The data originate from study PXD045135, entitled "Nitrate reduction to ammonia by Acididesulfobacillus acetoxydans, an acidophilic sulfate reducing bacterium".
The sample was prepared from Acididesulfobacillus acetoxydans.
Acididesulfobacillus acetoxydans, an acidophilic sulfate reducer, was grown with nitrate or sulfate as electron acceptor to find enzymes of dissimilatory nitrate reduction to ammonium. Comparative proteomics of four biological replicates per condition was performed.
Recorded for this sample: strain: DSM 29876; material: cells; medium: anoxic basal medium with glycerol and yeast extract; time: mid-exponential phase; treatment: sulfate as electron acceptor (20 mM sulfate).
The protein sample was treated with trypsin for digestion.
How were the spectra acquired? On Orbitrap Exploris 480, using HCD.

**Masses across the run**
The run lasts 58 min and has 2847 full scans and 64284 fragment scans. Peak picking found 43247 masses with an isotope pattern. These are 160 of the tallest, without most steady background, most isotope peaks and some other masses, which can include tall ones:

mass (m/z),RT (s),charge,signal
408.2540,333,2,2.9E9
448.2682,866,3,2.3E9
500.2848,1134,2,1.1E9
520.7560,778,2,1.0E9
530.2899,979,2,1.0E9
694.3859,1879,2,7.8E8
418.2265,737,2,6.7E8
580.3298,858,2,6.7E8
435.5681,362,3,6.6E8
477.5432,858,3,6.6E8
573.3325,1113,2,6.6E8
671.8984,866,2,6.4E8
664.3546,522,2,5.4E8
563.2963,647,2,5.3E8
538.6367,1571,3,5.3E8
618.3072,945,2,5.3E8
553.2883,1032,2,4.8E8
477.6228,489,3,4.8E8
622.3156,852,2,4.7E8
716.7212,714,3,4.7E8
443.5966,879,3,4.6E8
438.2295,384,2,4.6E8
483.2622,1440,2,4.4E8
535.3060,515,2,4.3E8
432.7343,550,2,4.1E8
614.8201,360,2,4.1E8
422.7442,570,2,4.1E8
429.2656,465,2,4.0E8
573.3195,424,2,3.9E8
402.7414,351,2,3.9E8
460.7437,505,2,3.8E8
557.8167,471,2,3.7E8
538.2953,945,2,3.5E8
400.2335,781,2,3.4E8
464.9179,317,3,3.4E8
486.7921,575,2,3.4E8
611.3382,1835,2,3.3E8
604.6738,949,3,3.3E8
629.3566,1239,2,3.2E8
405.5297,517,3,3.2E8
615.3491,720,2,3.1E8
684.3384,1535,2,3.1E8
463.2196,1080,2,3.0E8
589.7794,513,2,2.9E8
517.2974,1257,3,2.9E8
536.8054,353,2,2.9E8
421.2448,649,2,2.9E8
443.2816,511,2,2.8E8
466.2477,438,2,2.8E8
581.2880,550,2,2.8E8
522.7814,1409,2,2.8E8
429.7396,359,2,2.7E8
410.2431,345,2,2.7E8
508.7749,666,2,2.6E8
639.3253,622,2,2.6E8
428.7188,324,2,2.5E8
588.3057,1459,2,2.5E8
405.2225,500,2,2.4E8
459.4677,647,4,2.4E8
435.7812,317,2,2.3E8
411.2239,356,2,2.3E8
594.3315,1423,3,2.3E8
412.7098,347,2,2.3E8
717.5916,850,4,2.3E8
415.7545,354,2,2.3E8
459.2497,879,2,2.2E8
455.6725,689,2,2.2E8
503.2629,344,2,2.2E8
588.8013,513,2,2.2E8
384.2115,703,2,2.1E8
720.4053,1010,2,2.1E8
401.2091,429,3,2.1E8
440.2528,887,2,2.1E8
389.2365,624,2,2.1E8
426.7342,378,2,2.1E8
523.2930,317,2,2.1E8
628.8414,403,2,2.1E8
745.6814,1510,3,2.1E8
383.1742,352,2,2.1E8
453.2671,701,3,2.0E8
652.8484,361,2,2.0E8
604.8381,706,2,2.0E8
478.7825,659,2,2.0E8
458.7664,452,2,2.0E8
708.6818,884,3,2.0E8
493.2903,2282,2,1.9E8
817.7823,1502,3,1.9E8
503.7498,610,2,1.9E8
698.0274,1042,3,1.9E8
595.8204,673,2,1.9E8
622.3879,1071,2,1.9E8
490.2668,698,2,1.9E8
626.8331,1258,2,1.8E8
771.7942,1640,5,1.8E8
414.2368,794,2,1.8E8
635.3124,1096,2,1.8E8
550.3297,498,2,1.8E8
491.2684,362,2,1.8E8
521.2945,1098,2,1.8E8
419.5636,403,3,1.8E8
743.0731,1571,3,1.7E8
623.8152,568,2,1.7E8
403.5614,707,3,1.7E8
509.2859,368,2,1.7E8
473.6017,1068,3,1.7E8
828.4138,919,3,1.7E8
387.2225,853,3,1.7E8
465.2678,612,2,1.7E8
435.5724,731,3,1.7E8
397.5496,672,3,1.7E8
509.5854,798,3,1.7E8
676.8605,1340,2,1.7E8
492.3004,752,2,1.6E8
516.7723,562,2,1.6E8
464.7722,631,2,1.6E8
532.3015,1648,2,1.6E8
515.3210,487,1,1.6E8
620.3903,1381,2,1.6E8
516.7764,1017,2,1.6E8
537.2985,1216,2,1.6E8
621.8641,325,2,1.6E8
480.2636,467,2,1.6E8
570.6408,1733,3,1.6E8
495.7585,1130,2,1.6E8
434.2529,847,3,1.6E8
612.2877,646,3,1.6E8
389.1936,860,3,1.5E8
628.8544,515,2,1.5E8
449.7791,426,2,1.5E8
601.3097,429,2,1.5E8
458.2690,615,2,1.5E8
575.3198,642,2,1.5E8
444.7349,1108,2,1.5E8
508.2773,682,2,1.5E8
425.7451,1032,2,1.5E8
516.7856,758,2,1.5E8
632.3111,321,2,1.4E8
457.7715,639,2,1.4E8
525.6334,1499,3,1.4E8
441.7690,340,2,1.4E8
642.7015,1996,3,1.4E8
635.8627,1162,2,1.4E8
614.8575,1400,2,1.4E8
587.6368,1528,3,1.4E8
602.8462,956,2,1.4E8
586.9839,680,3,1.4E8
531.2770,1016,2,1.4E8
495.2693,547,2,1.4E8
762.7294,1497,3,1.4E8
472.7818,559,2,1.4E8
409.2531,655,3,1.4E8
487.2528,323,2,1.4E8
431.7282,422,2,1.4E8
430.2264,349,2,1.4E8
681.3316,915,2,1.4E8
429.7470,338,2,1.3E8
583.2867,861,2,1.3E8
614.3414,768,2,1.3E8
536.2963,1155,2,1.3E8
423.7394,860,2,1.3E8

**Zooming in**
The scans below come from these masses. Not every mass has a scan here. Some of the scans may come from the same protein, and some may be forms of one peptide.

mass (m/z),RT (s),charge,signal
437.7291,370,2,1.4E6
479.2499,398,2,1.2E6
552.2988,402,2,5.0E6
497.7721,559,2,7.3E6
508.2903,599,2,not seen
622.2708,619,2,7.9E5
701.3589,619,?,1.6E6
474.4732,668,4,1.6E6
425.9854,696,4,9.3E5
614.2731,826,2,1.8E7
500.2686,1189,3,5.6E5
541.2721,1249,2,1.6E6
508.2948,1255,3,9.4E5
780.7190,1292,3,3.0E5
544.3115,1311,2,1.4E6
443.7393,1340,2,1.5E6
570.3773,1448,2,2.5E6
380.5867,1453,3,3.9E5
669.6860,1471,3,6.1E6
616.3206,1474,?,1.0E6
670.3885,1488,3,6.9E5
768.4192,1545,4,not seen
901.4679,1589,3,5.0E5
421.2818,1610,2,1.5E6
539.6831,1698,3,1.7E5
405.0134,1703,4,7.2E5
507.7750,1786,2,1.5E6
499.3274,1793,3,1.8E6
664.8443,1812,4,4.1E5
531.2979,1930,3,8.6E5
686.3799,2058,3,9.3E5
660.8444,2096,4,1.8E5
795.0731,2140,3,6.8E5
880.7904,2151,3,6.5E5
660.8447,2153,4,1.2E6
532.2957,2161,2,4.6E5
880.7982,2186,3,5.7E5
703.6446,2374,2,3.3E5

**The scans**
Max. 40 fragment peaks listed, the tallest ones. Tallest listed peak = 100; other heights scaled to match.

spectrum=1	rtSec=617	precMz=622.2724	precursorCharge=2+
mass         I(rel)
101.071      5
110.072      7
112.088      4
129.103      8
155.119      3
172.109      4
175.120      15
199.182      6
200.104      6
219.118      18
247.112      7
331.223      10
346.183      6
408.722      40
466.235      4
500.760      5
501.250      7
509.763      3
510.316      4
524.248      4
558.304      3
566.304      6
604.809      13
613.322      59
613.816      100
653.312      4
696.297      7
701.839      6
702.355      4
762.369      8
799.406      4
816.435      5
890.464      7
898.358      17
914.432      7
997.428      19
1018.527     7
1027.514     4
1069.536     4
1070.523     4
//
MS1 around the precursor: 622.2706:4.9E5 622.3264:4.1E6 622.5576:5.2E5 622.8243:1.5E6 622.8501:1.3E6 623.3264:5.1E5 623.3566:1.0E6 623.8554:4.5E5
Assigned peaks: 175.120 -> y1 +R, 524.248 -> y4 +YEG, 696.297 -> y6 +GD, 898.358 -> y8 +SD, 997.428 -> y9 +V, 247.112 -> b2 +M[Oxidation]V, 346.183 -> b3 +V, 219.118 -> a2, 112.088 -> imm(R-NH3)
Call: M[Oxidation]VVSDGDYEGR
Reliability: 0.99
Source protein: Sporulation stage V, protein R (DEACI_1902, A0A8S0W329)

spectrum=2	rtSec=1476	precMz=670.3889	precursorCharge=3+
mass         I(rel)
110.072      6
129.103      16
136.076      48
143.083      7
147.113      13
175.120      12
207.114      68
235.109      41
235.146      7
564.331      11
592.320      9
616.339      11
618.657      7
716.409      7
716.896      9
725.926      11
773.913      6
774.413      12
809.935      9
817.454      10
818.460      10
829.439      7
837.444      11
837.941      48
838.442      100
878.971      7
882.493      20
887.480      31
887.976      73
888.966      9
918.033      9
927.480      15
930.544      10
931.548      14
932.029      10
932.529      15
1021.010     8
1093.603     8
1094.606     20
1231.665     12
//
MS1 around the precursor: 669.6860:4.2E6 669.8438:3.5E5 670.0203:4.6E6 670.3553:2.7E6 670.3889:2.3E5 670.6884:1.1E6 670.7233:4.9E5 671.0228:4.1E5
Assigned peaks: 147.113 -> y1 +K, 564.331 -> y10++, 882.493 -> b8, 725.926 -> b13++, 932.029 -> b17++, 129.103 -> y1-H2O, 932.529 -> b17++ M+1
Call: VLLARAEEARDILPESVK
Reliability: 0.60
Source protein: uroporphyrinogen-III C-methyltransferase (DEACI_2418, A0A8S0X5L2), if the peptide is right

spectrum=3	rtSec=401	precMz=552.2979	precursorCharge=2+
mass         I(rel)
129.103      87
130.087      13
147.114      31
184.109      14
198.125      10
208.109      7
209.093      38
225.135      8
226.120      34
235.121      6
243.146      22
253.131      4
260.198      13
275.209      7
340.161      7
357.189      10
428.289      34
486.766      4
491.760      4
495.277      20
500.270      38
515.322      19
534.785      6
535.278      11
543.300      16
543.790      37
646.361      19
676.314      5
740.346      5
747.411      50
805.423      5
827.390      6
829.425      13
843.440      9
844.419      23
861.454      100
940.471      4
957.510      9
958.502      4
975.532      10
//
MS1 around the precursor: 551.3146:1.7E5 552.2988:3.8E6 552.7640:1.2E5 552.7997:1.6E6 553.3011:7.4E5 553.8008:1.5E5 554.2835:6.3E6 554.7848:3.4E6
Assigned peaks: 147.114 -> y1 +K, 260.198 -> y2 +L, 428.289 -> y4 +PA, 515.322 -> y5 +S, 646.361 -> y6 +M, 747.411 -> y7 +T, 861.454 -> y8 +N, 495.277 -> y9++ +K, 243.146 -> b2 +NK, 357.189 -> b3 +N, 676.314 -> b6 +TMS, 129.103 -> y1-H2O, 130.087 -> y1-NH3, 843.440 -> y8-H2O, 486.766 -> y9-NH3++, 225.135 -> b2-H2O, 226.120 -> b2-NH3, 340.161 -> b3-NH3, 543.300 -> p-H2O++, 543.790 -> p-NH3++
Call: NKNTMSPALK
Reliability: 0.99
Source protein: Small acid-soluble spore protein, alpha/beta-type, conserved site (DEACI_1747, A0A8S0W4Q3)

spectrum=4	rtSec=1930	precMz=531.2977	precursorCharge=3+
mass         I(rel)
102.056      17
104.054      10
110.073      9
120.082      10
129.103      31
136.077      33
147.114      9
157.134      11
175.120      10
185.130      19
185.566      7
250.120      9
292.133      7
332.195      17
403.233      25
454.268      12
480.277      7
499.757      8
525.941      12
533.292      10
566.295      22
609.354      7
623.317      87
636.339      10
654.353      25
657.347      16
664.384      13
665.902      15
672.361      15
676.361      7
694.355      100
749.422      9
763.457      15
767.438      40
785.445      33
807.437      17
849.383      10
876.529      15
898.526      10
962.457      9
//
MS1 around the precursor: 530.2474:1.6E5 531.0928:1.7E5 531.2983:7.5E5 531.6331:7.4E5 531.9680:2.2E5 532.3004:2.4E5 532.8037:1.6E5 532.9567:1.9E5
Assigned peaks: 147.114 -> y1 +K, 332.195 -> y3 +GQ, 403.233 -> y4 +A, 566.295 -> y5 +Y, 623.317 -> y6 +G, 694.355 -> y7 +A, 807.437 -> y8 +L, 672.361 -> b6, 785.445 -> b7 +L, 898.526 -> b8 +L, 129.103 -> y1-H2O, 454.268 -> b4-H2O, 654.353 -> b6-H2O, 767.438 -> b7-H2O, 102.056 -> a1, 157.134 -> int LA-CO, 185.130 -> int LA, 292.133 -> int AGY, 136.077 -> imm(Y)
Call: ETKLAELLAGYAGQK
Reliability: 0.99
Source protein: NADH-quinone oxidoreductase subunit E-like (DEACI_0616, A0A8S0WX46)

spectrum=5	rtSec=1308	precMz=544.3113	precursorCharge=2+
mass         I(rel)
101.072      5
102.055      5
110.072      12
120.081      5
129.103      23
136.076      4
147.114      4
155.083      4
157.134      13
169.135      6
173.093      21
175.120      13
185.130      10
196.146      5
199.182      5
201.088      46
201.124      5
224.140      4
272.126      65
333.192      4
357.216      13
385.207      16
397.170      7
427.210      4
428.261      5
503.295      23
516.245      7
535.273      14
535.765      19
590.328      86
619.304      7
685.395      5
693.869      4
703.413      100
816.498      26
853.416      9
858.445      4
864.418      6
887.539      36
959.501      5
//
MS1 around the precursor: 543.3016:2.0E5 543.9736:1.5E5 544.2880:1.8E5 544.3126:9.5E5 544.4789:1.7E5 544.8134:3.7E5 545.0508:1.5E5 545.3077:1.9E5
Assigned peaks: 175.120 -> y1 +R, 333.192 -> y3 +AS, 503.295 -> y5 +GL, 590.328 -> y6 +S, 703.413 -> y7 +I, 816.498 -> y8 +I, 887.539 -> y9 +A, 201.088 -> b2 +AE, 272.126 -> b3 +A, 385.207 -> b4 +I, 428.261 -> y4-H2O, 173.093 -> a2, 357.216 -> a4, 157.134 -> int AI-CO, 185.130 -> int AI, 201.124 -> int IS, 102.055 -> imm(E)
Call: AEAIISGLASR
Reliability: 0.99
Source protein: uroporphyrinogen-III C-methyltransferase (DEACI_2418, A0A8S0X5L2)

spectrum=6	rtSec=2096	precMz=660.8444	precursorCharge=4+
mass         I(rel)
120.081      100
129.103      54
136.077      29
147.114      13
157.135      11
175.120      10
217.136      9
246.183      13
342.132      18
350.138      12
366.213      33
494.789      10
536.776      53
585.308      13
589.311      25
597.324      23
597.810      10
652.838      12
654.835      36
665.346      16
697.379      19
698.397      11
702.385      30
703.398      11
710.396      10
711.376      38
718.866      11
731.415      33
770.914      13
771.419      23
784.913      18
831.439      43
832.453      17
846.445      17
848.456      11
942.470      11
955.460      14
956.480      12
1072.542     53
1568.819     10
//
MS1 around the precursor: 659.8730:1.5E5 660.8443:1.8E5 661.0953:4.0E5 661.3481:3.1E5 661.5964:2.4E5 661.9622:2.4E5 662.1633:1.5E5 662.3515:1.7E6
Assigned peaks: 147.114 -> y1 +K, 246.183 -> y2 +V, 731.415 -> y6, 366.213 -> y6++, 846.445 -> y7 +D, 1072.542 -> y9 +PE, 536.776 -> y9++, 589.311 -> b5, 831.439 -> b7 +LE, 597.324 -> b10++ +KYA, 654.835 -> b11++ +D, 711.376 -> b12++ +L, 1568.819 -> b13 +F, 784.913 -> b13++, 129.103 -> y1-H2O, 342.132 -> int PED, 350.138 -> int YAD, 585.308 -> int PMKEV, 120.081 -> imm(F), 136.077 -> imm(Y)
Call: TRSPFLEKYADLFPEDPMKEVK
Reliability: 0.99
Source protein: Sporulation stage V, protein R (DEACI_1902, A0A8S0W329)

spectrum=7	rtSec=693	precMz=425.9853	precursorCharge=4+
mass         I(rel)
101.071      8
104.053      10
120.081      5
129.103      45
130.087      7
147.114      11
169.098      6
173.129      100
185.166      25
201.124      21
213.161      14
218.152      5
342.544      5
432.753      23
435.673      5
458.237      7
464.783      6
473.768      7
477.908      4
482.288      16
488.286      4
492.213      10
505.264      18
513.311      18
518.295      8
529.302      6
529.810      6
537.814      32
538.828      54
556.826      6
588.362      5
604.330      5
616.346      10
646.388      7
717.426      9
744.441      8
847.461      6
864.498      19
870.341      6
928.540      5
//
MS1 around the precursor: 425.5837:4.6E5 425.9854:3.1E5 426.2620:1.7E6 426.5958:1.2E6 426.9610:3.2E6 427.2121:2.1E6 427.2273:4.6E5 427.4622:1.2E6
Assigned peaks: 488.286 -> y4, 616.346 -> y5 +Q, 744.441 -> y6 +K, 464.783 -> y8++ +AL, 513.311 -> y9++ +P, 342.544 -> y9+++, 556.826 -> y10++ +S, 458.237 -> b4, 101.071 -> imm(Q), 104.053 -> imm(M)
Call: NKNTMSPALKQEIAR
Reliability: 0.90
Source protein: Small acid-soluble spore protein, alpha/beta-type, conserved site (DEACI_1747, A0A8S0W4Q3)
Likely also present: TVLVFAKGDKAK (3+, m/z 426.26): 147.114 -> y1, 201.124 -> b2, 218.152 -> y2, 518.295 -> y5, 646.388 -> y6, 717.426 -> y7, 864.498 -> y8

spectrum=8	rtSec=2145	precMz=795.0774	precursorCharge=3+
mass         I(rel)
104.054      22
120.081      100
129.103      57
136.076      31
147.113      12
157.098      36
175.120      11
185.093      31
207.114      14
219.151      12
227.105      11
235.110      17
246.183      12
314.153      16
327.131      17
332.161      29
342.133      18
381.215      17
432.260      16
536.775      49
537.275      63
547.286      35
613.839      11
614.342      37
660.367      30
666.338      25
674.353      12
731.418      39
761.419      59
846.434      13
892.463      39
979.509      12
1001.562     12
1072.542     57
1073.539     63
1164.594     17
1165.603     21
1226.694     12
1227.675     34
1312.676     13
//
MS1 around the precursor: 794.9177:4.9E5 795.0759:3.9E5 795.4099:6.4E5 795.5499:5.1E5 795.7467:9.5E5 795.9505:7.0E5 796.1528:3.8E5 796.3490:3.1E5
Relative to scan 6, this peptide measures about 257.14 Da lighter. Shared peaks include scan 6's y1, y2, y6, y9 and y9++.
Assigned peaks: 147.113 -> y1 +K, 246.183 -> y2 +V, 731.418 -> y6, 1072.542 -> y9 +PED, 536.775 -> y9++, 185.093 -> b2 +SP, 332.161 -> b3 +F, 1164.594 -> b10, 129.103 -> y1-H2O, 314.153 -> b3-H2O, 157.098 -> a2, 207.114 -> int YA-CO, 227.105 -> int PE, 235.110 -> int YA, 342.133 -> int PED, 104.054 -> imm(M), 120.081 -> imm(F), 136.076 -> imm(Y), 537.275 -> y9++ M+1, 1073.539 -> y9 M+1, 1165.603 -> b10 M+1
Call: SPFLEKYADLFPEDPMKEVK
Reliability: 0.90
Source protein: Sporulation stage V, protein R (DEACI_1902, A0A8S0W329)

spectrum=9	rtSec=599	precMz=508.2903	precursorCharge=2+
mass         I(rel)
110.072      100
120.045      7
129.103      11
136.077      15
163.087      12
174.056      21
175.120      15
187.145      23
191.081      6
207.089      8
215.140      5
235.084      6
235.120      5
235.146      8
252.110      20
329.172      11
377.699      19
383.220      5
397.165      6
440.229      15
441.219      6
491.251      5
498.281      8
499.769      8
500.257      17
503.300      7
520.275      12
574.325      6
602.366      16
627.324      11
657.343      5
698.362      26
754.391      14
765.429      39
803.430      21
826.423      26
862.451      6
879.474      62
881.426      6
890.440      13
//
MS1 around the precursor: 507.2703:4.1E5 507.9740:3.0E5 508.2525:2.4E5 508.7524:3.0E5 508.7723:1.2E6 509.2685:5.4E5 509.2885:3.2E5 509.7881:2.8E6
Assigned peaks: 175.120 -> y1 +R, 503.300 -> y4 +QTV, 602.366 -> y5 +V, 499.769 -> p-NH3++
Call: NNGKVQTVR
Reliability: 0.60
Source protein: ABC transporter periplasmic binding domain protein (DEACI_0588, A0A8S0WE90), if the peptide is right

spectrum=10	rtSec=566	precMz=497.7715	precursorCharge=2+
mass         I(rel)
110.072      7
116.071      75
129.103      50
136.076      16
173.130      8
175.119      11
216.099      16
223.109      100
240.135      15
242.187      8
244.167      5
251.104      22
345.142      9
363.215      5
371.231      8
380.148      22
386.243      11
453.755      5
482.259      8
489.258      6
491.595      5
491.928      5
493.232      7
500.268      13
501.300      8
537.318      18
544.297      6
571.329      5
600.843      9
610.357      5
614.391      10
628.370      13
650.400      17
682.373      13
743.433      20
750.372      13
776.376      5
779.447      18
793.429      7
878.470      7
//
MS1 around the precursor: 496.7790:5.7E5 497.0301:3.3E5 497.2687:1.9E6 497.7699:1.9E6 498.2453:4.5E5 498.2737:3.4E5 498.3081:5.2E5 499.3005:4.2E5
Assigned peaks: 116.071 -> y1 +P, 244.167 -> y2 +K, 614.391 -> y5 +LKE, 743.433 -> y6 +E, 453.755 -> y7++ +Y, 251.104 -> b2 +SY, 380.148 -> b3 +E, 493.232 -> b4 +L, 750.372 -> b6 +KE, 878.470 -> b7 +K, 363.215 -> y6-H2O++, 223.109 -> a2, 242.187 -> int LK, 371.231 -> int ELK, 386.243 -> int KEK, 136.076 -> imm(Y)
Call: SYELKEKP isolated at M+1
Reliability: 0.85
Source protein: Aminodeoxyfutalosine synthase (mqnE, A0A8S0WGB4)

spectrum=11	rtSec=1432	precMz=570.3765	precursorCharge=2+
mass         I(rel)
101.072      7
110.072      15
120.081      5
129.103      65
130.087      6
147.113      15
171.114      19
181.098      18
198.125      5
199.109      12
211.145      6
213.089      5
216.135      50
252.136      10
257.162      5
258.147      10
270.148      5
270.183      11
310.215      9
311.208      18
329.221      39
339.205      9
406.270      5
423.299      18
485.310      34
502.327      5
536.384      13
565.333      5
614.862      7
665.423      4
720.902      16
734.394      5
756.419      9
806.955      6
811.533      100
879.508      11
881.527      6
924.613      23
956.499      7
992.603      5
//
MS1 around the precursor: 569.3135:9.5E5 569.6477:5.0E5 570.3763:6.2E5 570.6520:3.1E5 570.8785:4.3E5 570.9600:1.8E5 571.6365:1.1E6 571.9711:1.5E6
Assigned peaks: 147.113 -> y1 +K, 502.327 -> y4 +LIE, 811.533 -> y7 +PVL, 406.270 -> y7++, 924.613 -> y8 +I, 216.135 -> b2 +SK, 329.221 -> b3 +I, 129.103 -> y1-H2O, 130.087 -> y1-NH3, 258.147 -> y2-H2O, 198.125 -> b2-H2O, 199.109 -> b2-NH3, 311.208 -> b3-H2O, 211.145 -> int IP, 310.215 -> int IPV, 423.299 -> int IPVL, 536.384 -> int PVLLI, 665.423 -> int PVLLIE
Call: SKIPVLLIEK
Reliability: 0.90
Source protein: Universal stress protein (DEACI_0569, A0A8S0X3B0)

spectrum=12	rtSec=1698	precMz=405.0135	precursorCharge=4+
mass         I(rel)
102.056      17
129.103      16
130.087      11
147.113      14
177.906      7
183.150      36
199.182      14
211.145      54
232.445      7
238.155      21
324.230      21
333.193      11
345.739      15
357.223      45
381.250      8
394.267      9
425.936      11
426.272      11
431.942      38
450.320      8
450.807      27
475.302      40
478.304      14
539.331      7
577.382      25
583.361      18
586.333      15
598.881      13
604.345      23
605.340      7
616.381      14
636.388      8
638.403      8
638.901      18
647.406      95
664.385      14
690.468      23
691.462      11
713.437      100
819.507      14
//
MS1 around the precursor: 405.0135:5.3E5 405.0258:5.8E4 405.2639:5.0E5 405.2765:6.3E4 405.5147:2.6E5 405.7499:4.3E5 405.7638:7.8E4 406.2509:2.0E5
Assigned peaks: 147.113 -> y1 +K, 475.302 -> y4 +ATR, 238.155 -> y4++, 604.345 -> y5 +E, 598.881 -> y10++, 647.406 -> y11++ +P, 431.942 -> y11+++, 211.145 -> b2 +PL, 324.230 -> b3 +I, 690.468 -> b6 +PLR, 345.739 -> b6++, 394.267 -> b7++ +P, 450.807 -> b8++ +L, 129.103 -> y1-H2O, 130.087 -> y1-NH3, 586.333 -> y5-H2O, 638.403 -> y11-H2O++, 638.901 -> y11-NH3++, 183.150 -> a2, 577.382 -> int PLRPL, 102.056 -> imm(E)
Call: PLIPLRPLLEATRK
Reliability: 0.99
Source protein: Fructose-bisphosphate aldolase (DEACI_0070, A0A8S0XW20)

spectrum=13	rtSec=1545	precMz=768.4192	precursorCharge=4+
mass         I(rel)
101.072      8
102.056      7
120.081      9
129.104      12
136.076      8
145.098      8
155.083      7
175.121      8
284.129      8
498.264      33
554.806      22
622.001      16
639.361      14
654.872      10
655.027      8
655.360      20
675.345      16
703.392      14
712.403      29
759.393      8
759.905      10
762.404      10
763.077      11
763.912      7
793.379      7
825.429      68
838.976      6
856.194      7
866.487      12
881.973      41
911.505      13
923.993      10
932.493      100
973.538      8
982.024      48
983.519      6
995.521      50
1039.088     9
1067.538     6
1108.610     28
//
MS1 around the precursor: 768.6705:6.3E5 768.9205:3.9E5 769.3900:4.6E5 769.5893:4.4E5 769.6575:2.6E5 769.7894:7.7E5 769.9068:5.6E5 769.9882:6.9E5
Assigned peaks: 175.121 -> y1 +R, 639.361 -> y12++, 703.392 -> y13++ +Q, 825.429 -> y15++ +DE, 881.973 -> y16++ +I, 932.493 -> y17++ +T, 622.001 -> y17+++, 982.024 -> y18++ +V, 655.027 -> y18+++, 712.403 -> b6, 866.487 -> b8 +PG, 995.521 -> b9 +E, 498.264 -> b9++, 1108.610 -> b10 +I, 554.806 -> b10++, 654.872 -> b12++ +VT, 759.393 -> y14-NH3++, 923.993 -> y17-NH3++, 973.538 -> b18-H2O++, 763.912 -> p-H2O++++, 155.083 -> int PG, 284.129 -> int EPG, 101.072 -> imm(Q), 102.056 -> imm(E)
Call: LVRDVEPGEIVTIDEQGLHSRPGLTSPR
Reliability: 0.90
Source protein: Amidophosphoribosyltransferase (purF, A0A8S0X4Q0)

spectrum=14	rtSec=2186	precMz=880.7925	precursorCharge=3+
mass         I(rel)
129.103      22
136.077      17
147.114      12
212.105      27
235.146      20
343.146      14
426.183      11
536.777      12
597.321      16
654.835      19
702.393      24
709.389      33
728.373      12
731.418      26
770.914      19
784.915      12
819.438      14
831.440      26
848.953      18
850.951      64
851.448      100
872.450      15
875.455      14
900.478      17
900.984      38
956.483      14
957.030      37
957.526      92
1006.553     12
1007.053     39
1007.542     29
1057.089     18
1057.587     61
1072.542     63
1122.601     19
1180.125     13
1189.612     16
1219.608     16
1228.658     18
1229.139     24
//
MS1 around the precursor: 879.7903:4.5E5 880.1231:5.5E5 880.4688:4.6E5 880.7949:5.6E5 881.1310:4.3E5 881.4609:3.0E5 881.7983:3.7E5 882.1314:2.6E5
The same neutral mass as scan 6, in a different charge state, but 2 min later. The peaks in common include that scan's b7, b10++, b11++, b13++, y1, y6, y9 and y9++.
Assigned peaks: 147.114 -> y1 +K, 731.418 -> y6, 1072.542 -> y9 +PED, 536.777 -> y9++, 1219.608 -> y10 +F, 702.393 -> b6, 831.440 -> b7 +E, 1122.601 -> b9 +KY, 597.321 -> b10++ +A, 654.835 -> b11++ +D, 784.915 -> b13++ +LF, 129.103 -> y1-H2O, 136.077 -> imm(Y)
Call: TRSPFLEKYADLFPEDPMKEVK
Reliability: 0.90
Source protein: Sporulation stage V, protein R (DEACI_1902, A0A8S0W329)

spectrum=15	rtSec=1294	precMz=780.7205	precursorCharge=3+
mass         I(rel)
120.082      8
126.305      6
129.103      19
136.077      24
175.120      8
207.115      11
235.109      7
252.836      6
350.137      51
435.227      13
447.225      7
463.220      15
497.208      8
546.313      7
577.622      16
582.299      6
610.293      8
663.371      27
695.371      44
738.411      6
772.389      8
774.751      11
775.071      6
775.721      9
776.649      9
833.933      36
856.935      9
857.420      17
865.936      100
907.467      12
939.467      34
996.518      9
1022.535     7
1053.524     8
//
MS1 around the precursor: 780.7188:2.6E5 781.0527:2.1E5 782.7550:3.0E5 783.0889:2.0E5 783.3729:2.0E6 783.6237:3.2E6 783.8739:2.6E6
Assigned peaks: 175.120 -> y1 +R, 546.313 -> y5, 695.371 -> y12++, 865.936 -> y15++ +PED, 939.467 -> y16++ +F, 1053.524 -> y18++ +DL, 235.109 -> b2 +YA, 350.137 -> b3 +D, 463.220 -> b4 +L, 610.293 -> b5 +F, 663.371 -> y12-CH4SO++, 833.933 -> y15-CH4SO++, 856.935 -> y15-H2O++, 857.420 -> y15-NH3++, 907.467 -> y16-CH4SO++, 207.115 -> a2, 435.227 -> a4, 582.299 -> a5, 447.225 -> int ADLF, 120.082 -> imm(F), 136.077 -> imm(Y)
Call: YADLFPEDPM[Oxidation]KEVKDAGSRR
Reliability: 0.90
Source protein: Sporulation stage V, protein R (DEACI_1902, A0A8S0W329)

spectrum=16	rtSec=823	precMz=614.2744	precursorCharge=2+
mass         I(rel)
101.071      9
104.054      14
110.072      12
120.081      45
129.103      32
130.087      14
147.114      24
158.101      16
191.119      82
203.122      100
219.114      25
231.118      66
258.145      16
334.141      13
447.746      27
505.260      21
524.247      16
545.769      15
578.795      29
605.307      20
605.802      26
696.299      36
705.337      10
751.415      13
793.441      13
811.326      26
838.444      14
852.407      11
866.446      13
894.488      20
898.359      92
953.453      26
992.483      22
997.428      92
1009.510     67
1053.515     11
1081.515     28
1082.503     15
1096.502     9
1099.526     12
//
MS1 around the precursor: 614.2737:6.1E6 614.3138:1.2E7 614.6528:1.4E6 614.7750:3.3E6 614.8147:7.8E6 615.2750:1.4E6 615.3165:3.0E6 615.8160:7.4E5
Compared with scan 1, this peptide measures about 16.00 Da lighter. Recurring here: that scan's y4, y6, y8 and y9. Shifted by that mass: scan 1's b2 to 231.118.
Assigned peaks: 524.247 -> y4, 696.299 -> y6 +GD, 811.326 -> y7 +D, 898.359 -> y8 +S, 997.428 -> y9 +V, 1096.502 -> y10 +V, 231.118 -> b2 +MV, 203.122 -> a2, 104.054 -> imm(M)
Call: MVVSDGDYEGR
Reliability: 0.99
Source protein: Sporulation stage V, protein R (DEACI_1902, A0A8S0W329)
Likely also present: AFDTNRFTQK (2+, m/z 614.31): 147.114 -> y1, 219.114 -> b2, 334.141 -> b3, 705.337 -> b6, 793.441 -> y6, 852.407 -> b7, 894.488 -> y7, 953.453 -> b8, 1009.510 -> y8, 1081.515 -> b9

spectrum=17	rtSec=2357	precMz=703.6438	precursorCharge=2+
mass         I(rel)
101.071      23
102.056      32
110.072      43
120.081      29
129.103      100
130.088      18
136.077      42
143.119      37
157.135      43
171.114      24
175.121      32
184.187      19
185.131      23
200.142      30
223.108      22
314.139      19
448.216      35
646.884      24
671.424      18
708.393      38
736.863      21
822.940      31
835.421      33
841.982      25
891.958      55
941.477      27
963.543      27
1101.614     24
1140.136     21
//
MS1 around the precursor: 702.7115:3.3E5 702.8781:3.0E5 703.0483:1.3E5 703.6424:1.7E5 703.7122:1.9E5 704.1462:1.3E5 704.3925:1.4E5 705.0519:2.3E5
Assigned peaks: no assignments
Call: no confident match

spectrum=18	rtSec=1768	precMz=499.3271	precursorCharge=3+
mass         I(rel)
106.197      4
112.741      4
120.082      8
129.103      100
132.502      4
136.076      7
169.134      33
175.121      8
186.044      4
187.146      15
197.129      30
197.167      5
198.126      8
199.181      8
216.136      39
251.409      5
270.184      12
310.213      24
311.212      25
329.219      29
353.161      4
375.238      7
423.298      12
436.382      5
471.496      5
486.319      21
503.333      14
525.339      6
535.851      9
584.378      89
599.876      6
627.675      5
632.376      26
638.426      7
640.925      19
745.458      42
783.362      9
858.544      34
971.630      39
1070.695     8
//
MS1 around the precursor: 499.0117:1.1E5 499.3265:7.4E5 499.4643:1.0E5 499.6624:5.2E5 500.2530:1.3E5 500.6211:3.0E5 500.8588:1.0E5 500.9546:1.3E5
Against scan 11, this peptide measures about 356.22 Da heavier. Recurring here: that scan's b2 and b3. Moved by the same mass, divided by the ion's charge: that scan's y1 to 503.333 (y4 here), y4 to 858.544 (y7 here), y7++ to 584.378 (y10++ here).
Assigned peaks: 175.121 -> y1 +R, 375.238 -> y3 +LS, 503.333 -> y4 +K, 632.376 -> y5 +E, 745.458 -> y6 +I, 858.544 -> y7 +L, 971.630 -> y8 +L, 486.319 -> y8++, 1070.695 -> y9 +V, 535.851 -> y9++, 584.378 -> y10++ +P, 640.925 -> y11++ +I, 216.136 -> b2 +SK, 329.219 -> b3 +I, 525.339 -> b5 +PV, 638.426 -> b6 +L, 198.126 -> b2-H2O, 311.212 -> b3-H2O, 169.134 -> int PV-CO, 197.129 -> int PV, 310.213 -> int IPV, 423.298 -> int IPVL
Call: SKIPVLLIEKLSR
Reliability: 0.99
Source protein: Universal stress protein (DEACI_0569, A0A8S0X3B0)

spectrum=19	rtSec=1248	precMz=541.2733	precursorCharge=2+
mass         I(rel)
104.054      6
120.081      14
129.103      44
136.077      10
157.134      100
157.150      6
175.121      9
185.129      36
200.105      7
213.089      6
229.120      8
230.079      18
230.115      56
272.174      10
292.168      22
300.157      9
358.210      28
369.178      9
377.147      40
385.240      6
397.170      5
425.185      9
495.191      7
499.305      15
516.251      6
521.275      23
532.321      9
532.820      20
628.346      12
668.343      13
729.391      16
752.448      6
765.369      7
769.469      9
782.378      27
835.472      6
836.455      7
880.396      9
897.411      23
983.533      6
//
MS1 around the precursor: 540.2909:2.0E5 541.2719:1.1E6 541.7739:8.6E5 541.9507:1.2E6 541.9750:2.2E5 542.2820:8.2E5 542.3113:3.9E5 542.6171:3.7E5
Assigned peaks: 230.115 -> y2 +PN, 358.210 -> y3 +K, 521.275 -> y4 +Y, 668.343 -> y5 +F, 897.411 -> y7 +DN, 185.129 -> b2 +AL, 300.157 -> b3 +D, 213.089 -> y2-NH3, 765.369 -> y6-NH3, 880.396 -> y7-NH3, 397.170 -> b4-NH3, 157.134 -> a2, 229.120 -> int LD, 230.079 -> int DN, 292.168 -> int YK, 377.147 -> int DNF, 425.185 -> int NFY, 120.081 -> imm(F), 136.077 -> imm(Y)
Call: ALDNFYKPN
Reliability: 0.99
Source protein: Regulatory protein RecX (recX, A0A8S0VY14)

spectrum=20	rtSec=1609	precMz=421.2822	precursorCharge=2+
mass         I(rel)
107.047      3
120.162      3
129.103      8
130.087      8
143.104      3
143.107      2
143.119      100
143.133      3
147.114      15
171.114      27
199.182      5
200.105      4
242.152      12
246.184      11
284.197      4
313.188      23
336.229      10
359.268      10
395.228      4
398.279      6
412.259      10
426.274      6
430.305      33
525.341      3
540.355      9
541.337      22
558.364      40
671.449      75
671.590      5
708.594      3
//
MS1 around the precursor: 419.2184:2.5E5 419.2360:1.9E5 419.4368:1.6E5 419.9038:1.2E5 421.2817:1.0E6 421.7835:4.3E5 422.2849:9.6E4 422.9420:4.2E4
Assigned peaks: 147.114 -> y1 +K, 246.184 -> y2 +V, 359.268 -> y3 +L, 430.305 -> y4 +A, 558.364 -> y5 +Q, 671.449 -> y6 +I, 336.229 -> y6++, 171.114 -> b2 +GL, 284.197 -> b3 +I, 412.259 -> b4 +Q, 129.103 -> y1-H2O, 130.087 -> y1-NH3, 541.337 -> y5-NH3, 395.228 -> b4-NH3, 143.119 -> a2, 200.105 -> int QA, 242.152 -> int IQ, 313.188 -> int IQA, 426.274 -> int LIQA
Call: GLIQALVK
Reliability: 0.99
Source protein: uroporphyrinogen-III C-methyltransferase (DEACI_2418, A0A8S0X5L2)

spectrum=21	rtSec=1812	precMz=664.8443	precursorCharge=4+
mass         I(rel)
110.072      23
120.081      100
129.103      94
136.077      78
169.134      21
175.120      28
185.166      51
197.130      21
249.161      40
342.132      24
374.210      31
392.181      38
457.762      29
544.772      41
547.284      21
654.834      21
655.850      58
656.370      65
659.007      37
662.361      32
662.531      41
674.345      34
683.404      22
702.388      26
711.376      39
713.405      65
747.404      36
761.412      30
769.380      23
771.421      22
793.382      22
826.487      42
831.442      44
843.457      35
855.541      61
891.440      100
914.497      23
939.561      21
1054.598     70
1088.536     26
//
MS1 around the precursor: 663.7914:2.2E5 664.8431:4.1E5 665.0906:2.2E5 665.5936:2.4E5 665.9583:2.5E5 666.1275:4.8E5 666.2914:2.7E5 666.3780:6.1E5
Against scan 14, this peptide measures about 15.99 Da heavier. Recurring here: that scan's b6, b7 and b11++. Moved by the same mass, divided by the ion's charge: that scan's y6 to 747.404, y9 to 1088.536, y9++ to 544.772.
Assigned peaks: 747.404 -> y6, 374.210 -> y6++, 1088.536 -> y9 +PED, 544.772 -> y9++, 702.388 -> b6, 831.442 -> b7 +E, 654.834 -> b11++, 711.376 -> b12++ +L, 129.103 -> y1-H2O, 342.132 -> int PED, 120.081 -> imm(F), 136.077 -> imm(Y)
Call: TRSPFLEKYADLFPEDPM[Oxidation]KEVK
Reliability: 0.90
Source protein: Sporulation stage V, protein R (DEACI_1902, A0A8S0W329)

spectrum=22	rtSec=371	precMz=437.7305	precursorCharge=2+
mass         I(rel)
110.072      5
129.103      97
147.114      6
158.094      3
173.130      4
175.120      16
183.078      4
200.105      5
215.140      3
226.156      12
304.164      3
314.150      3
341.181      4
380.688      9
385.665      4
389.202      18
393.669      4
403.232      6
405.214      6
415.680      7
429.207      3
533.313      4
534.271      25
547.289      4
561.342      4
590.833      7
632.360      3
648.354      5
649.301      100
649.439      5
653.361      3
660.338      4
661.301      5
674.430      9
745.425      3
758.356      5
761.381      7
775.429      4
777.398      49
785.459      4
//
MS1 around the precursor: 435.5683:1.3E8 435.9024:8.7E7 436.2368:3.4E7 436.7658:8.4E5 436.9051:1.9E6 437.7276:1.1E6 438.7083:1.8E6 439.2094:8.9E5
Assigned peaks: 175.120 -> y1 +R, 304.164 -> y2 +E, 403.232 -> y3 +V, 534.271 -> y4 +M, 649.301 -> y5 +D, 777.398 -> y6 +K, 389.202 -> y6++, 226.156 -> b2 +PK, 341.181 -> b3 +D, 158.094 -> y1-NH3, 380.688 -> y6-NH3++
Call: PKDMVER
Reliability: 0.99
Source protein: Sporulation stage V, protein R (DEACI_1902, A0A8S0W329)

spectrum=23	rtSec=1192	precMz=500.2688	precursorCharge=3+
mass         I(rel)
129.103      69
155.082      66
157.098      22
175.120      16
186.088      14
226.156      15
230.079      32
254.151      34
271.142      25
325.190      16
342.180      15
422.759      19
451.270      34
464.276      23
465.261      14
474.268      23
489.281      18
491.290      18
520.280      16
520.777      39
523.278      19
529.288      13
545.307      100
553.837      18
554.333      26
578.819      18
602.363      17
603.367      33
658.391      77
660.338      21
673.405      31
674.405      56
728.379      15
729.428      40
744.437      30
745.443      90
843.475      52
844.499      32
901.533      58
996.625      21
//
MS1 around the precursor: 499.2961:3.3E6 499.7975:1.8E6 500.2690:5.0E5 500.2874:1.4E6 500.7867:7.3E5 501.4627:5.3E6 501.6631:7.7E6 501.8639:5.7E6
Assigned peaks: 175.120 -> y1 +R, 523.278 -> y5, 660.338 -> y6 +H, 465.261 -> y9++ +GLV, 529.288 -> y10++ +Q, 578.819 -> y11++ +V, 230.079 -> b2 +DN, 520.777 -> y10-NH3++
Call: DNLVQGLVHGGHPR
Reliability: 0.90
Source protein: Sporulation stage V, protein R (DEACI_1902, A0A8S0W329)
Likely also present: GVNALAEAVR (2+, m/z 500.29): 157.098 -> b2, 271.142 -> b3, 342.180 -> b4, 474.268 -> y4, 545.307 -> y5, 658.391 -> y6, 729.428 -> y7, 843.475 -> y8

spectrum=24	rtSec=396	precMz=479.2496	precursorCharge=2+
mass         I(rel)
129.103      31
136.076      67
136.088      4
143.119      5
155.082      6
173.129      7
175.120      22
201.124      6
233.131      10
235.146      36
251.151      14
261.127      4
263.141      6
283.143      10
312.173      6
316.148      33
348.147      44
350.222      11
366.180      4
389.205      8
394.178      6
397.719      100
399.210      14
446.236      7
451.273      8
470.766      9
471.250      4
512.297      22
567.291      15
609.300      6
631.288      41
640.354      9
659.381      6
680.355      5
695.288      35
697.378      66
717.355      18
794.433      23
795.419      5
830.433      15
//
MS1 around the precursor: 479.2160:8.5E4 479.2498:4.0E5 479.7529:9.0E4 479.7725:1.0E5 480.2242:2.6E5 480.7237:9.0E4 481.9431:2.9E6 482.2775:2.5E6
Assigned peaks: 175.120 -> y1 +R, 399.210 -> y3 +SH, 512.297 -> y4 +I, 640.354 -> y5 +Q, 697.378 -> y6 +G, 794.433 -> y7 +P, 397.719 -> y7++, 261.127 -> b2 +YP, 312.173 -> y5-NH3++, 680.355 -> y6-NH3, 389.205 -> y7-NH3++, 233.131 -> a2, 155.082 -> int PG, 173.129 -> int IS-CO, 201.124 -> int IS, 283.143 -> int PGQ, 136.076 -> imm(Y)
Call: YPGQISHR
Reliability: 0.99
Source protein: Threonylcarbamoyladenosine tRNA methylthiotransferase MtaB (DEACI_1268, A0A8S0X7Q8)

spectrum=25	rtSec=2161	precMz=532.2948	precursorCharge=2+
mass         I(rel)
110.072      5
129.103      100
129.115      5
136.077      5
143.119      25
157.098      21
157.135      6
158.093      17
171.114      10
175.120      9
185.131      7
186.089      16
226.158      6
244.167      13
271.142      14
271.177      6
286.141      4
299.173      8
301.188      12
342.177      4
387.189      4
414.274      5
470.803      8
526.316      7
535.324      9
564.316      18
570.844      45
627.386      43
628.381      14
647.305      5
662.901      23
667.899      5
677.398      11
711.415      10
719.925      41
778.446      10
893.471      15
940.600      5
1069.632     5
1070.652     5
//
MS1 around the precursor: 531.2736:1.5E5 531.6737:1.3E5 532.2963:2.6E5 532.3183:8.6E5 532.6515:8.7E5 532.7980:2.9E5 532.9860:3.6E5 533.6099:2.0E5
Assigned peaks: 175.120 -> y1 +R, 564.316 -> y4 +FEL, 677.398 -> y5 +L, 778.446 -> y6 +T, 893.471 -> y7 +D, 171.114 -> b2 +GL, 286.141 -> b3 +D, 387.189 -> b4 +T, 158.093 -> y1-NH3, 271.177 -> y2-NH3, 143.119 -> a2, 129.115 -> imm(R)
Call: GLDTLFELR
Reliability: 0.99
Source protein: Sporulation stage V, protein R (DEACI_1902, A0A8S0W329)
Likely also present: GVNALAEAVRVTLGPK (3+, m/z 532.32): 157.098 -> b2, 244.167 -> y2, 271.142 -> b3, 301.188 -> y3, 342.177 -> b4, 414.274 -> y4, 940.600 -> y9

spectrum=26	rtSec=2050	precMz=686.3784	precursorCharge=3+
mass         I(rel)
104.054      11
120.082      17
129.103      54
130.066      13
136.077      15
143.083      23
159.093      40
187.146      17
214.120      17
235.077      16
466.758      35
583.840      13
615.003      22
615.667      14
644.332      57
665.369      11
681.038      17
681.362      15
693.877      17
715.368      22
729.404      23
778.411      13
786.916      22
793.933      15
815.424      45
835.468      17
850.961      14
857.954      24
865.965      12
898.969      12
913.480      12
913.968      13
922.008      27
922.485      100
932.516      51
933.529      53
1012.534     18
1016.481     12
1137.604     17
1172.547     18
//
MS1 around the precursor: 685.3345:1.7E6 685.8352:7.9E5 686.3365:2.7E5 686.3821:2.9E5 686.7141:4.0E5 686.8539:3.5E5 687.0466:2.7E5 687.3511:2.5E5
Assigned peaks: 187.146 -> y3++ +LIK, 835.468 -> y7, 932.516 -> y8 +P, 466.758 -> y8++, 865.965 -> y16++, 143.083 -> b2 +AA, 214.120 -> b3 +A, 1012.534 -> b11, 129.103 -> y1-H2O, 120.082 -> imm(F), 136.077 -> imm(Y)
Call: AAALGYSHALGIPFEEGLIK
Reliability: 0.90
Source protein: Amidophosphoribosyltransferase (purF, A0A8S0X4Q0)

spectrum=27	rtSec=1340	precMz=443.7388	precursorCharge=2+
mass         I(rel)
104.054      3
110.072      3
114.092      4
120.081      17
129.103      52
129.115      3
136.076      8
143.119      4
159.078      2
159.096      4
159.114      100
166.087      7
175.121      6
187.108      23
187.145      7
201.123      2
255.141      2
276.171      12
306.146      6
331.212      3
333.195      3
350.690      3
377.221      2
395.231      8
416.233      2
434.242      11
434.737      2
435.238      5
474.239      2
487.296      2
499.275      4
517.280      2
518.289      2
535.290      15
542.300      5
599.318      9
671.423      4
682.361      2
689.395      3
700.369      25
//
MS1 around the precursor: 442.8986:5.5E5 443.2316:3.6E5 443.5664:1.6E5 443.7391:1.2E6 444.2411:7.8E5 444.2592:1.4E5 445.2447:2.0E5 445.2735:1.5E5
Assigned peaks: 166.087 -> y1 +F, 395.231 -> y3 +KT, 542.300 -> y4 +F, 599.318 -> y5 +G, 700.369 -> y6 +T, 350.690 -> y6++, 187.108 -> b2 +SV, 377.221 -> y3-H2O, 682.361 -> y6-H2O, 474.239 -> b5-H2O, 159.114 -> a2, 434.737 -> p-H2O++, 159.078 -> int TG, 201.123 -> int VT, 276.171 -> int FK, 306.146 -> int TGF, 333.195 -> int GFK, 434.242 -> int TGFK, 120.081 -> imm(F)
Call: SVTGFKTF
Reliability: 0.99
Source protein: Uncharacterized protein (DEACI_1345, A0A8S0WF57)

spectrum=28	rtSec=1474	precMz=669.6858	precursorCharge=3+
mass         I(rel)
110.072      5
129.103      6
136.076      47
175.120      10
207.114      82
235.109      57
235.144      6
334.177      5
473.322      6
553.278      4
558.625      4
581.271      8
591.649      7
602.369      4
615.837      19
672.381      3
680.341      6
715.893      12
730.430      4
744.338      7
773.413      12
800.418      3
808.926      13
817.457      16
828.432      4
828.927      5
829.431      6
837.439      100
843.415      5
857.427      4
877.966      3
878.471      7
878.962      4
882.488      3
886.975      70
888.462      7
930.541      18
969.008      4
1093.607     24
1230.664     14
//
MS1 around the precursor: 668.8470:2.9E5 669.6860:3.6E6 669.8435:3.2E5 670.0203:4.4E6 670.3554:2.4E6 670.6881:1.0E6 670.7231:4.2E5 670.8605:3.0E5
Assigned peaks: 175.120 -> y1 +R, 473.322 -> y4 +GLK, 602.369 -> y5 +E, 730.430 -> y6 +Q, 817.457 -> y7 +S, 930.541 -> y8 +L, 1093.607 -> y9 +Y, 1230.664 -> y10 +H, 615.837 -> y10++, 672.381 -> y11++ +L, 715.893 -> y12++ +S, 773.413 -> y13++ +D, 808.926 -> y14++ +A, 837.439 -> y15++ +G, 558.625 -> y15+++, 886.975 -> y16++ +V, 591.649 -> y16+++, 235.109 -> b2 +AY, 334.177 -> b3 +V, 828.432 -> y15-H2O++, 828.927 -> y15-NH3++, 877.966 -> y16-H2O++, 207.114 -> a2, 110.072 -> imm(H), 136.076 -> imm(Y), 829.431 -> y15-NH3++ M+1
Call: AYVGADSLHYLSQEGLKR
Reliability: 0.99
Source protein: Amidophosphoribosyltransferase (purF, A0A8S0X4Q0)

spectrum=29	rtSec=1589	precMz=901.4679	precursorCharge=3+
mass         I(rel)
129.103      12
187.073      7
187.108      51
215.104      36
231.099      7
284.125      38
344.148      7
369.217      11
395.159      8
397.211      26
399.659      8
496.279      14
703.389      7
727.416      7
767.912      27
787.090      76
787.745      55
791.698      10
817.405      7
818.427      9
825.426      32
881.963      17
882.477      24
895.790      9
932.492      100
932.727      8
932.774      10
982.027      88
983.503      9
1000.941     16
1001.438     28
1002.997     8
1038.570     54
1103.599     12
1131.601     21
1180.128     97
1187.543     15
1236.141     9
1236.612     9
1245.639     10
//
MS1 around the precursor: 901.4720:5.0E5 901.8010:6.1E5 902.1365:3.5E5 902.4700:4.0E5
Against scan 13, the neutral mass is about 368.27 Da lighter. The peaks in common include scan 13's y13++, y15++, y16++, y17++ and y18++.
Assigned peaks: 727.416 -> y7, 703.389 -> y13++, 767.912 -> y14++ +E, 825.426 -> y15++ +D, 881.963 -> y16++ +I, 932.492 -> y17++ +T, 982.027 -> y18++ +V, 1038.570 -> y19++ +I, 1131.601 -> y21++ +GE, 1180.128 -> y22++ +P, 787.090 -> y22+++, 215.104 -> b2 +DV, 344.148 -> b3 +E, 1236.141 -> y23-NH3++, 187.108 -> a2, 895.790 -> p-NH3+++, 187.073 -> int GE, 284.125 -> int EPG, 369.217 -> int PGLT, 397.211 -> int PGEI, 496.279 -> int PGEIV
Call: DVEPGEIVTIDEQGLHSRPGLTSPR
Reliability: 0.90
Source protein: Amidophosphoribosyltransferase (purF, A0A8S0X4Q0)

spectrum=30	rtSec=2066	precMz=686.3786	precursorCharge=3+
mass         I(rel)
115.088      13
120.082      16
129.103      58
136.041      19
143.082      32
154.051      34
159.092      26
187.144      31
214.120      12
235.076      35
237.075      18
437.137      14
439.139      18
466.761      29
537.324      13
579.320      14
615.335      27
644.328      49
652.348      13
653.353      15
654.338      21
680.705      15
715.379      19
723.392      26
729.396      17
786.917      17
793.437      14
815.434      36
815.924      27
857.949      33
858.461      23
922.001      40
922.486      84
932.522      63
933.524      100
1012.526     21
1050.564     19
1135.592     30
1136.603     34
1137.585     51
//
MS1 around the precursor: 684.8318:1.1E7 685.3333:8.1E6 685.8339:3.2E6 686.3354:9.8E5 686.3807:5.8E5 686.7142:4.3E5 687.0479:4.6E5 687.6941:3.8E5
Same precursor as scan 26 and at about the same time. Recurring here: that scan's b2, b3, b11, y3++, y8 and y8++.
Assigned peaks: 187.144 -> y3++ +LIK, 932.522 -> y8, 466.761 -> y8++, 143.082 -> b2 +AA, 214.120 -> b3 +A, 1012.526 -> b11, 129.103 -> y1-H2O, 115.088 -> a2, 680.705 -> p-NH3+++, 120.082 -> imm(F)
Call: AAALGYSHALGIPFEEGLIK
Reliability: 0.90
Source protein: Amidophosphoribosyltransferase (purF, A0A8S0X4Q0)

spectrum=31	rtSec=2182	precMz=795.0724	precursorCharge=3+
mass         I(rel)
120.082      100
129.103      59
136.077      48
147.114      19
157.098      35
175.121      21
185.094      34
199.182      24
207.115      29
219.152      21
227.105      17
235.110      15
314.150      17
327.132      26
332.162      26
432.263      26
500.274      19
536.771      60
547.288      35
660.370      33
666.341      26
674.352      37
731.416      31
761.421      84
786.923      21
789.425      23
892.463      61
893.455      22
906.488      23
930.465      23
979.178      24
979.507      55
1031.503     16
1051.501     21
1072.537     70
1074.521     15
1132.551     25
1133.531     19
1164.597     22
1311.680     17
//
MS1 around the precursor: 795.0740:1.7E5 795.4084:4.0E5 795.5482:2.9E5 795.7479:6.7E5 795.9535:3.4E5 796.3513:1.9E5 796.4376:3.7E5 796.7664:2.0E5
The same precursor as scan 8. Recurring here: that scan's b2, b3, b10, y1, y6, y9 and y9++.
Assigned peaks: 147.114 -> y1 +K, 731.416 -> y6, 1072.537 -> y9 +PED, 536.771 -> y9++, 185.094 -> b2 +SP, 332.162 -> b3 +F, 1051.501 -> b9, 1164.597 -> b10 +L, 1311.680 -> b11 +F, 129.103 -> y1-H2O, 314.150 -> b3-H2O, 157.098 -> a2, 120.082 -> imm(F), 136.077 -> imm(Y)
Call: SPFLEKYADLFPEDPMKEVK
Reliability: 0.90
Source protein: Sporulation stage V, protein R (DEACI_1902, A0A8S0W329)

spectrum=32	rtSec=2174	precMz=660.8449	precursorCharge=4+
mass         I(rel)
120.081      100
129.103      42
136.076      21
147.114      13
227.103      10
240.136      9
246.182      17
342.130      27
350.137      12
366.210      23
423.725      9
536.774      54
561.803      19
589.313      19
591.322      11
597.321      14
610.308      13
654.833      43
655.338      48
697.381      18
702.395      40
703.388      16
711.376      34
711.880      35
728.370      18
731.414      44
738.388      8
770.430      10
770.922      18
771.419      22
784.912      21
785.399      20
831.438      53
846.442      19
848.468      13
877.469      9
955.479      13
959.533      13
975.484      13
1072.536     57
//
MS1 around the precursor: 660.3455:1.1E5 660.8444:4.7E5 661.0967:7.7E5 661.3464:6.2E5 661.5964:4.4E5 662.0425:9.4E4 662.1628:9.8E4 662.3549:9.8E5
The same precursor as scan 6. The peaks in common include scan 6's b13++, y1, y2, y6, y6++, y7, y9 and y9++.
Assigned peaks: 147.114 -> y1 +K, 246.182 -> y2 +V, 731.414 -> y6, 366.210 -> y6++, 846.442 -> y7 +D, 423.725 -> y7++, 975.484 -> y8 +E, 1072.536 -> y9 +P, 536.774 -> y9++, 610.308 -> y10++ +F, 589.313 -> b5, 702.395 -> b6 +L, 831.438 -> b7 +E, 959.533 -> b8 +K, 561.803 -> b9++ +Y, 597.321 -> b10++ +A, 654.833 -> b11++ +D, 711.376 -> b12++ +L, 784.912 -> b13++ +F, 955.479 -> b16++ +PED, 129.103 -> y1-H2O, 227.103 -> int PE, 342.130 -> int PED, 350.137 -> int YAD, 120.081 -> imm(F), 136.076 -> imm(Y), 655.338 -> b11++ M+1, 711.880 -> b12++ M+1
Call: TRSPFLEKYADLFPEDPMKEVK
Reliability: 0.99
Source protein: Sporulation stage V, protein R (DEACI_1902, A0A8S0W329)

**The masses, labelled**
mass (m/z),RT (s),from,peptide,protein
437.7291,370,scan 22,PKDMVER,"Sporulation stage V, protein R (A0A8S0W329)"
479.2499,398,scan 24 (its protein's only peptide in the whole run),YPGQISHR,Threonylcarbamoyladenosine tRNA methylthiotransferase MtaB (A0A8S0X7Q8) (rests on one peptide)
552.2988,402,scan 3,NKNTMSPALK,"Small acid-soluble spore protein, alpha/beta-type, conserved site (A0A8S0W4Q3)"
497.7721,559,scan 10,SYELKEKP isolated at M+1,mqnE
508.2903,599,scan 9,NNGKVQTVR (uncertain),"ABC transporter periplasmic binding domain protein (A0A8S0WE90), if the peptide is right"
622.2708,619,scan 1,M[Oxidation]VVSDGDYEGR,"Sporulation stage V, protein R (A0A8S0W329)"
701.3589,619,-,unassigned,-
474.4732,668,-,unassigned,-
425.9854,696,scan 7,NKNTMSPALKQEIAR,"Small acid-soluble spore protein, alpha/beta-type, conserved site (A0A8S0W4Q3)"
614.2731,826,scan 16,MVVSDGDYEGR,"Sporulation stage V, protein R (A0A8S0W329)"
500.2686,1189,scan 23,DNLVQGLVHGGHPR,"Sporulation stage V, protein R (A0A8S0W329)"
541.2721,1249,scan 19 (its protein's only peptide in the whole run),ALDNFYKPN,recX (rests on one peptide)
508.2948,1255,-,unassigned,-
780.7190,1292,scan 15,YADLFPEDPM[Oxidation]KEVKDAGSRR,"Sporulation stage V, protein R (A0A8S0W329)"
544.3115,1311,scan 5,AEAIISGLASR,uroporphyrinogen-III C-methyltransferase (A0A8S0X5L2)
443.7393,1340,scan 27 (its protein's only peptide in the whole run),SVTGFKTF,Uncharacterized protein (A0A8S0WF57) (rests on one peptide)
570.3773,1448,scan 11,SKIPVLLIEK,Universal stress protein (A0A8S0X3B0)
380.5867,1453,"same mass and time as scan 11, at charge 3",SKIPVLLIEK,Universal stress protein (A0A8S0X3B0)
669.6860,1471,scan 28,AYVGADSLHYLSQEGLKR,purF
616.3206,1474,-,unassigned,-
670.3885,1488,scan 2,VLLARAEEARDILPESVK (uncertain),"uroporphyrinogen-III C-methyltransferase (A0A8S0X5L2), if the peptide is right"
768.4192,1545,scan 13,LVRDVEPGEIVTIDEQGLHSRPGLTSPR,purF
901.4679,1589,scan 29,DVEPGEIVTIDEQGLHSRPGLTSPR,purF
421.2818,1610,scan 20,GLIQALVK,uroporphyrinogen-III C-methyltransferase (A0A8S0X5L2)
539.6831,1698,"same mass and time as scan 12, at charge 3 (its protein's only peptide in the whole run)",PLIPLRPLLEATRK,Fructose-bisphosphate aldolase (A0A8S0XW20) (rests on one peptide)
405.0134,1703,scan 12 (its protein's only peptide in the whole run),PLIPLRPLLEATRK,Fructose-bisphosphate aldolase (A0A8S0XW20) (rests on one peptide)
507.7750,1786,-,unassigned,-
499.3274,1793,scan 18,SKIPVLLIEKLSR,Universal stress protein (A0A8S0X3B0)
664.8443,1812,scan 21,TRSPFLEKYADLFPEDPM[Oxidation]KEVK,"Sporulation stage V, protein R (A0A8S0W329)"
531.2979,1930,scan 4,ETKLAELLAGYAGQK,NADH-quinone oxidoreductase subunit E-like (A0A8S0WX46)
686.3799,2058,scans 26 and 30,AAALGYSHALGIPFEEGLIK,purF
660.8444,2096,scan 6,TRSPFLEKYADLFPEDPMKEVK,"Sporulation stage V, protein R (A0A8S0W329)"
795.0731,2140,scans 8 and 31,SPFLEKYADLFPEDPMKEVK,"Sporulation stage V, protein R (A0A8S0W329)"
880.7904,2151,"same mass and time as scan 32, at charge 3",TRSPFLEKYADLFPEDPMKEVK,"Sporulation stage V, protein R (A0A8S0W329)"
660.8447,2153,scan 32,TRSPFLEKYADLFPEDPMKEVK,"Sporulation stage V, protein R (A0A8S0W329)"
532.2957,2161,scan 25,GLDTLFELR,"Sporulation stage V, protein R (A0A8S0W329)"
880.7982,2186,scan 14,TRSPFLEKYADLFPEDPMKEVK,"Sporulation stage V, protein R (A0A8S0W329)"
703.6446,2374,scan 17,unassigned,-

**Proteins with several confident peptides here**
- Scans 1, 6, 8, 14, 15, 16, 21, 22, 23, 25, 31 and 32: 7 peptides of Sporulation stage V, protein R (DEACI_1902, A0A8S0W329). These scans cover residues 121-127, 183-210, 312-320 and 365-389 of its 456 residues.
- Scans 3 and 7: 2 peptides of Small acid-soluble spore protein, alpha/beta-type, conserved site (DEACI_1747, A0A8S0W4Q3). These scans cover residues 5-19 of its 57 residues.
- Scans 5 and 20: 2 peptides of uroporphyrinogen-III C-methyltransferase (DEACI_2418, A0A8S0X5L2). These scans cover residues 367-377 and 493-500 of its 504 residues. Scan 2 may belong here too.
- Scans 11 and 18: 2 peptides of Universal stress protein (DEACI_0569, A0A8S0X3B0). These scans cover residues 182-194 of its 223 residues.
- Scans 13, 26, 28, 29 and 30: 4 peptides of Amidophosphoribosyltransferase (purF, A0A8S0X4Q0). These scans cover residues 215-242, 296-315 and 416-433 of its 467 residues.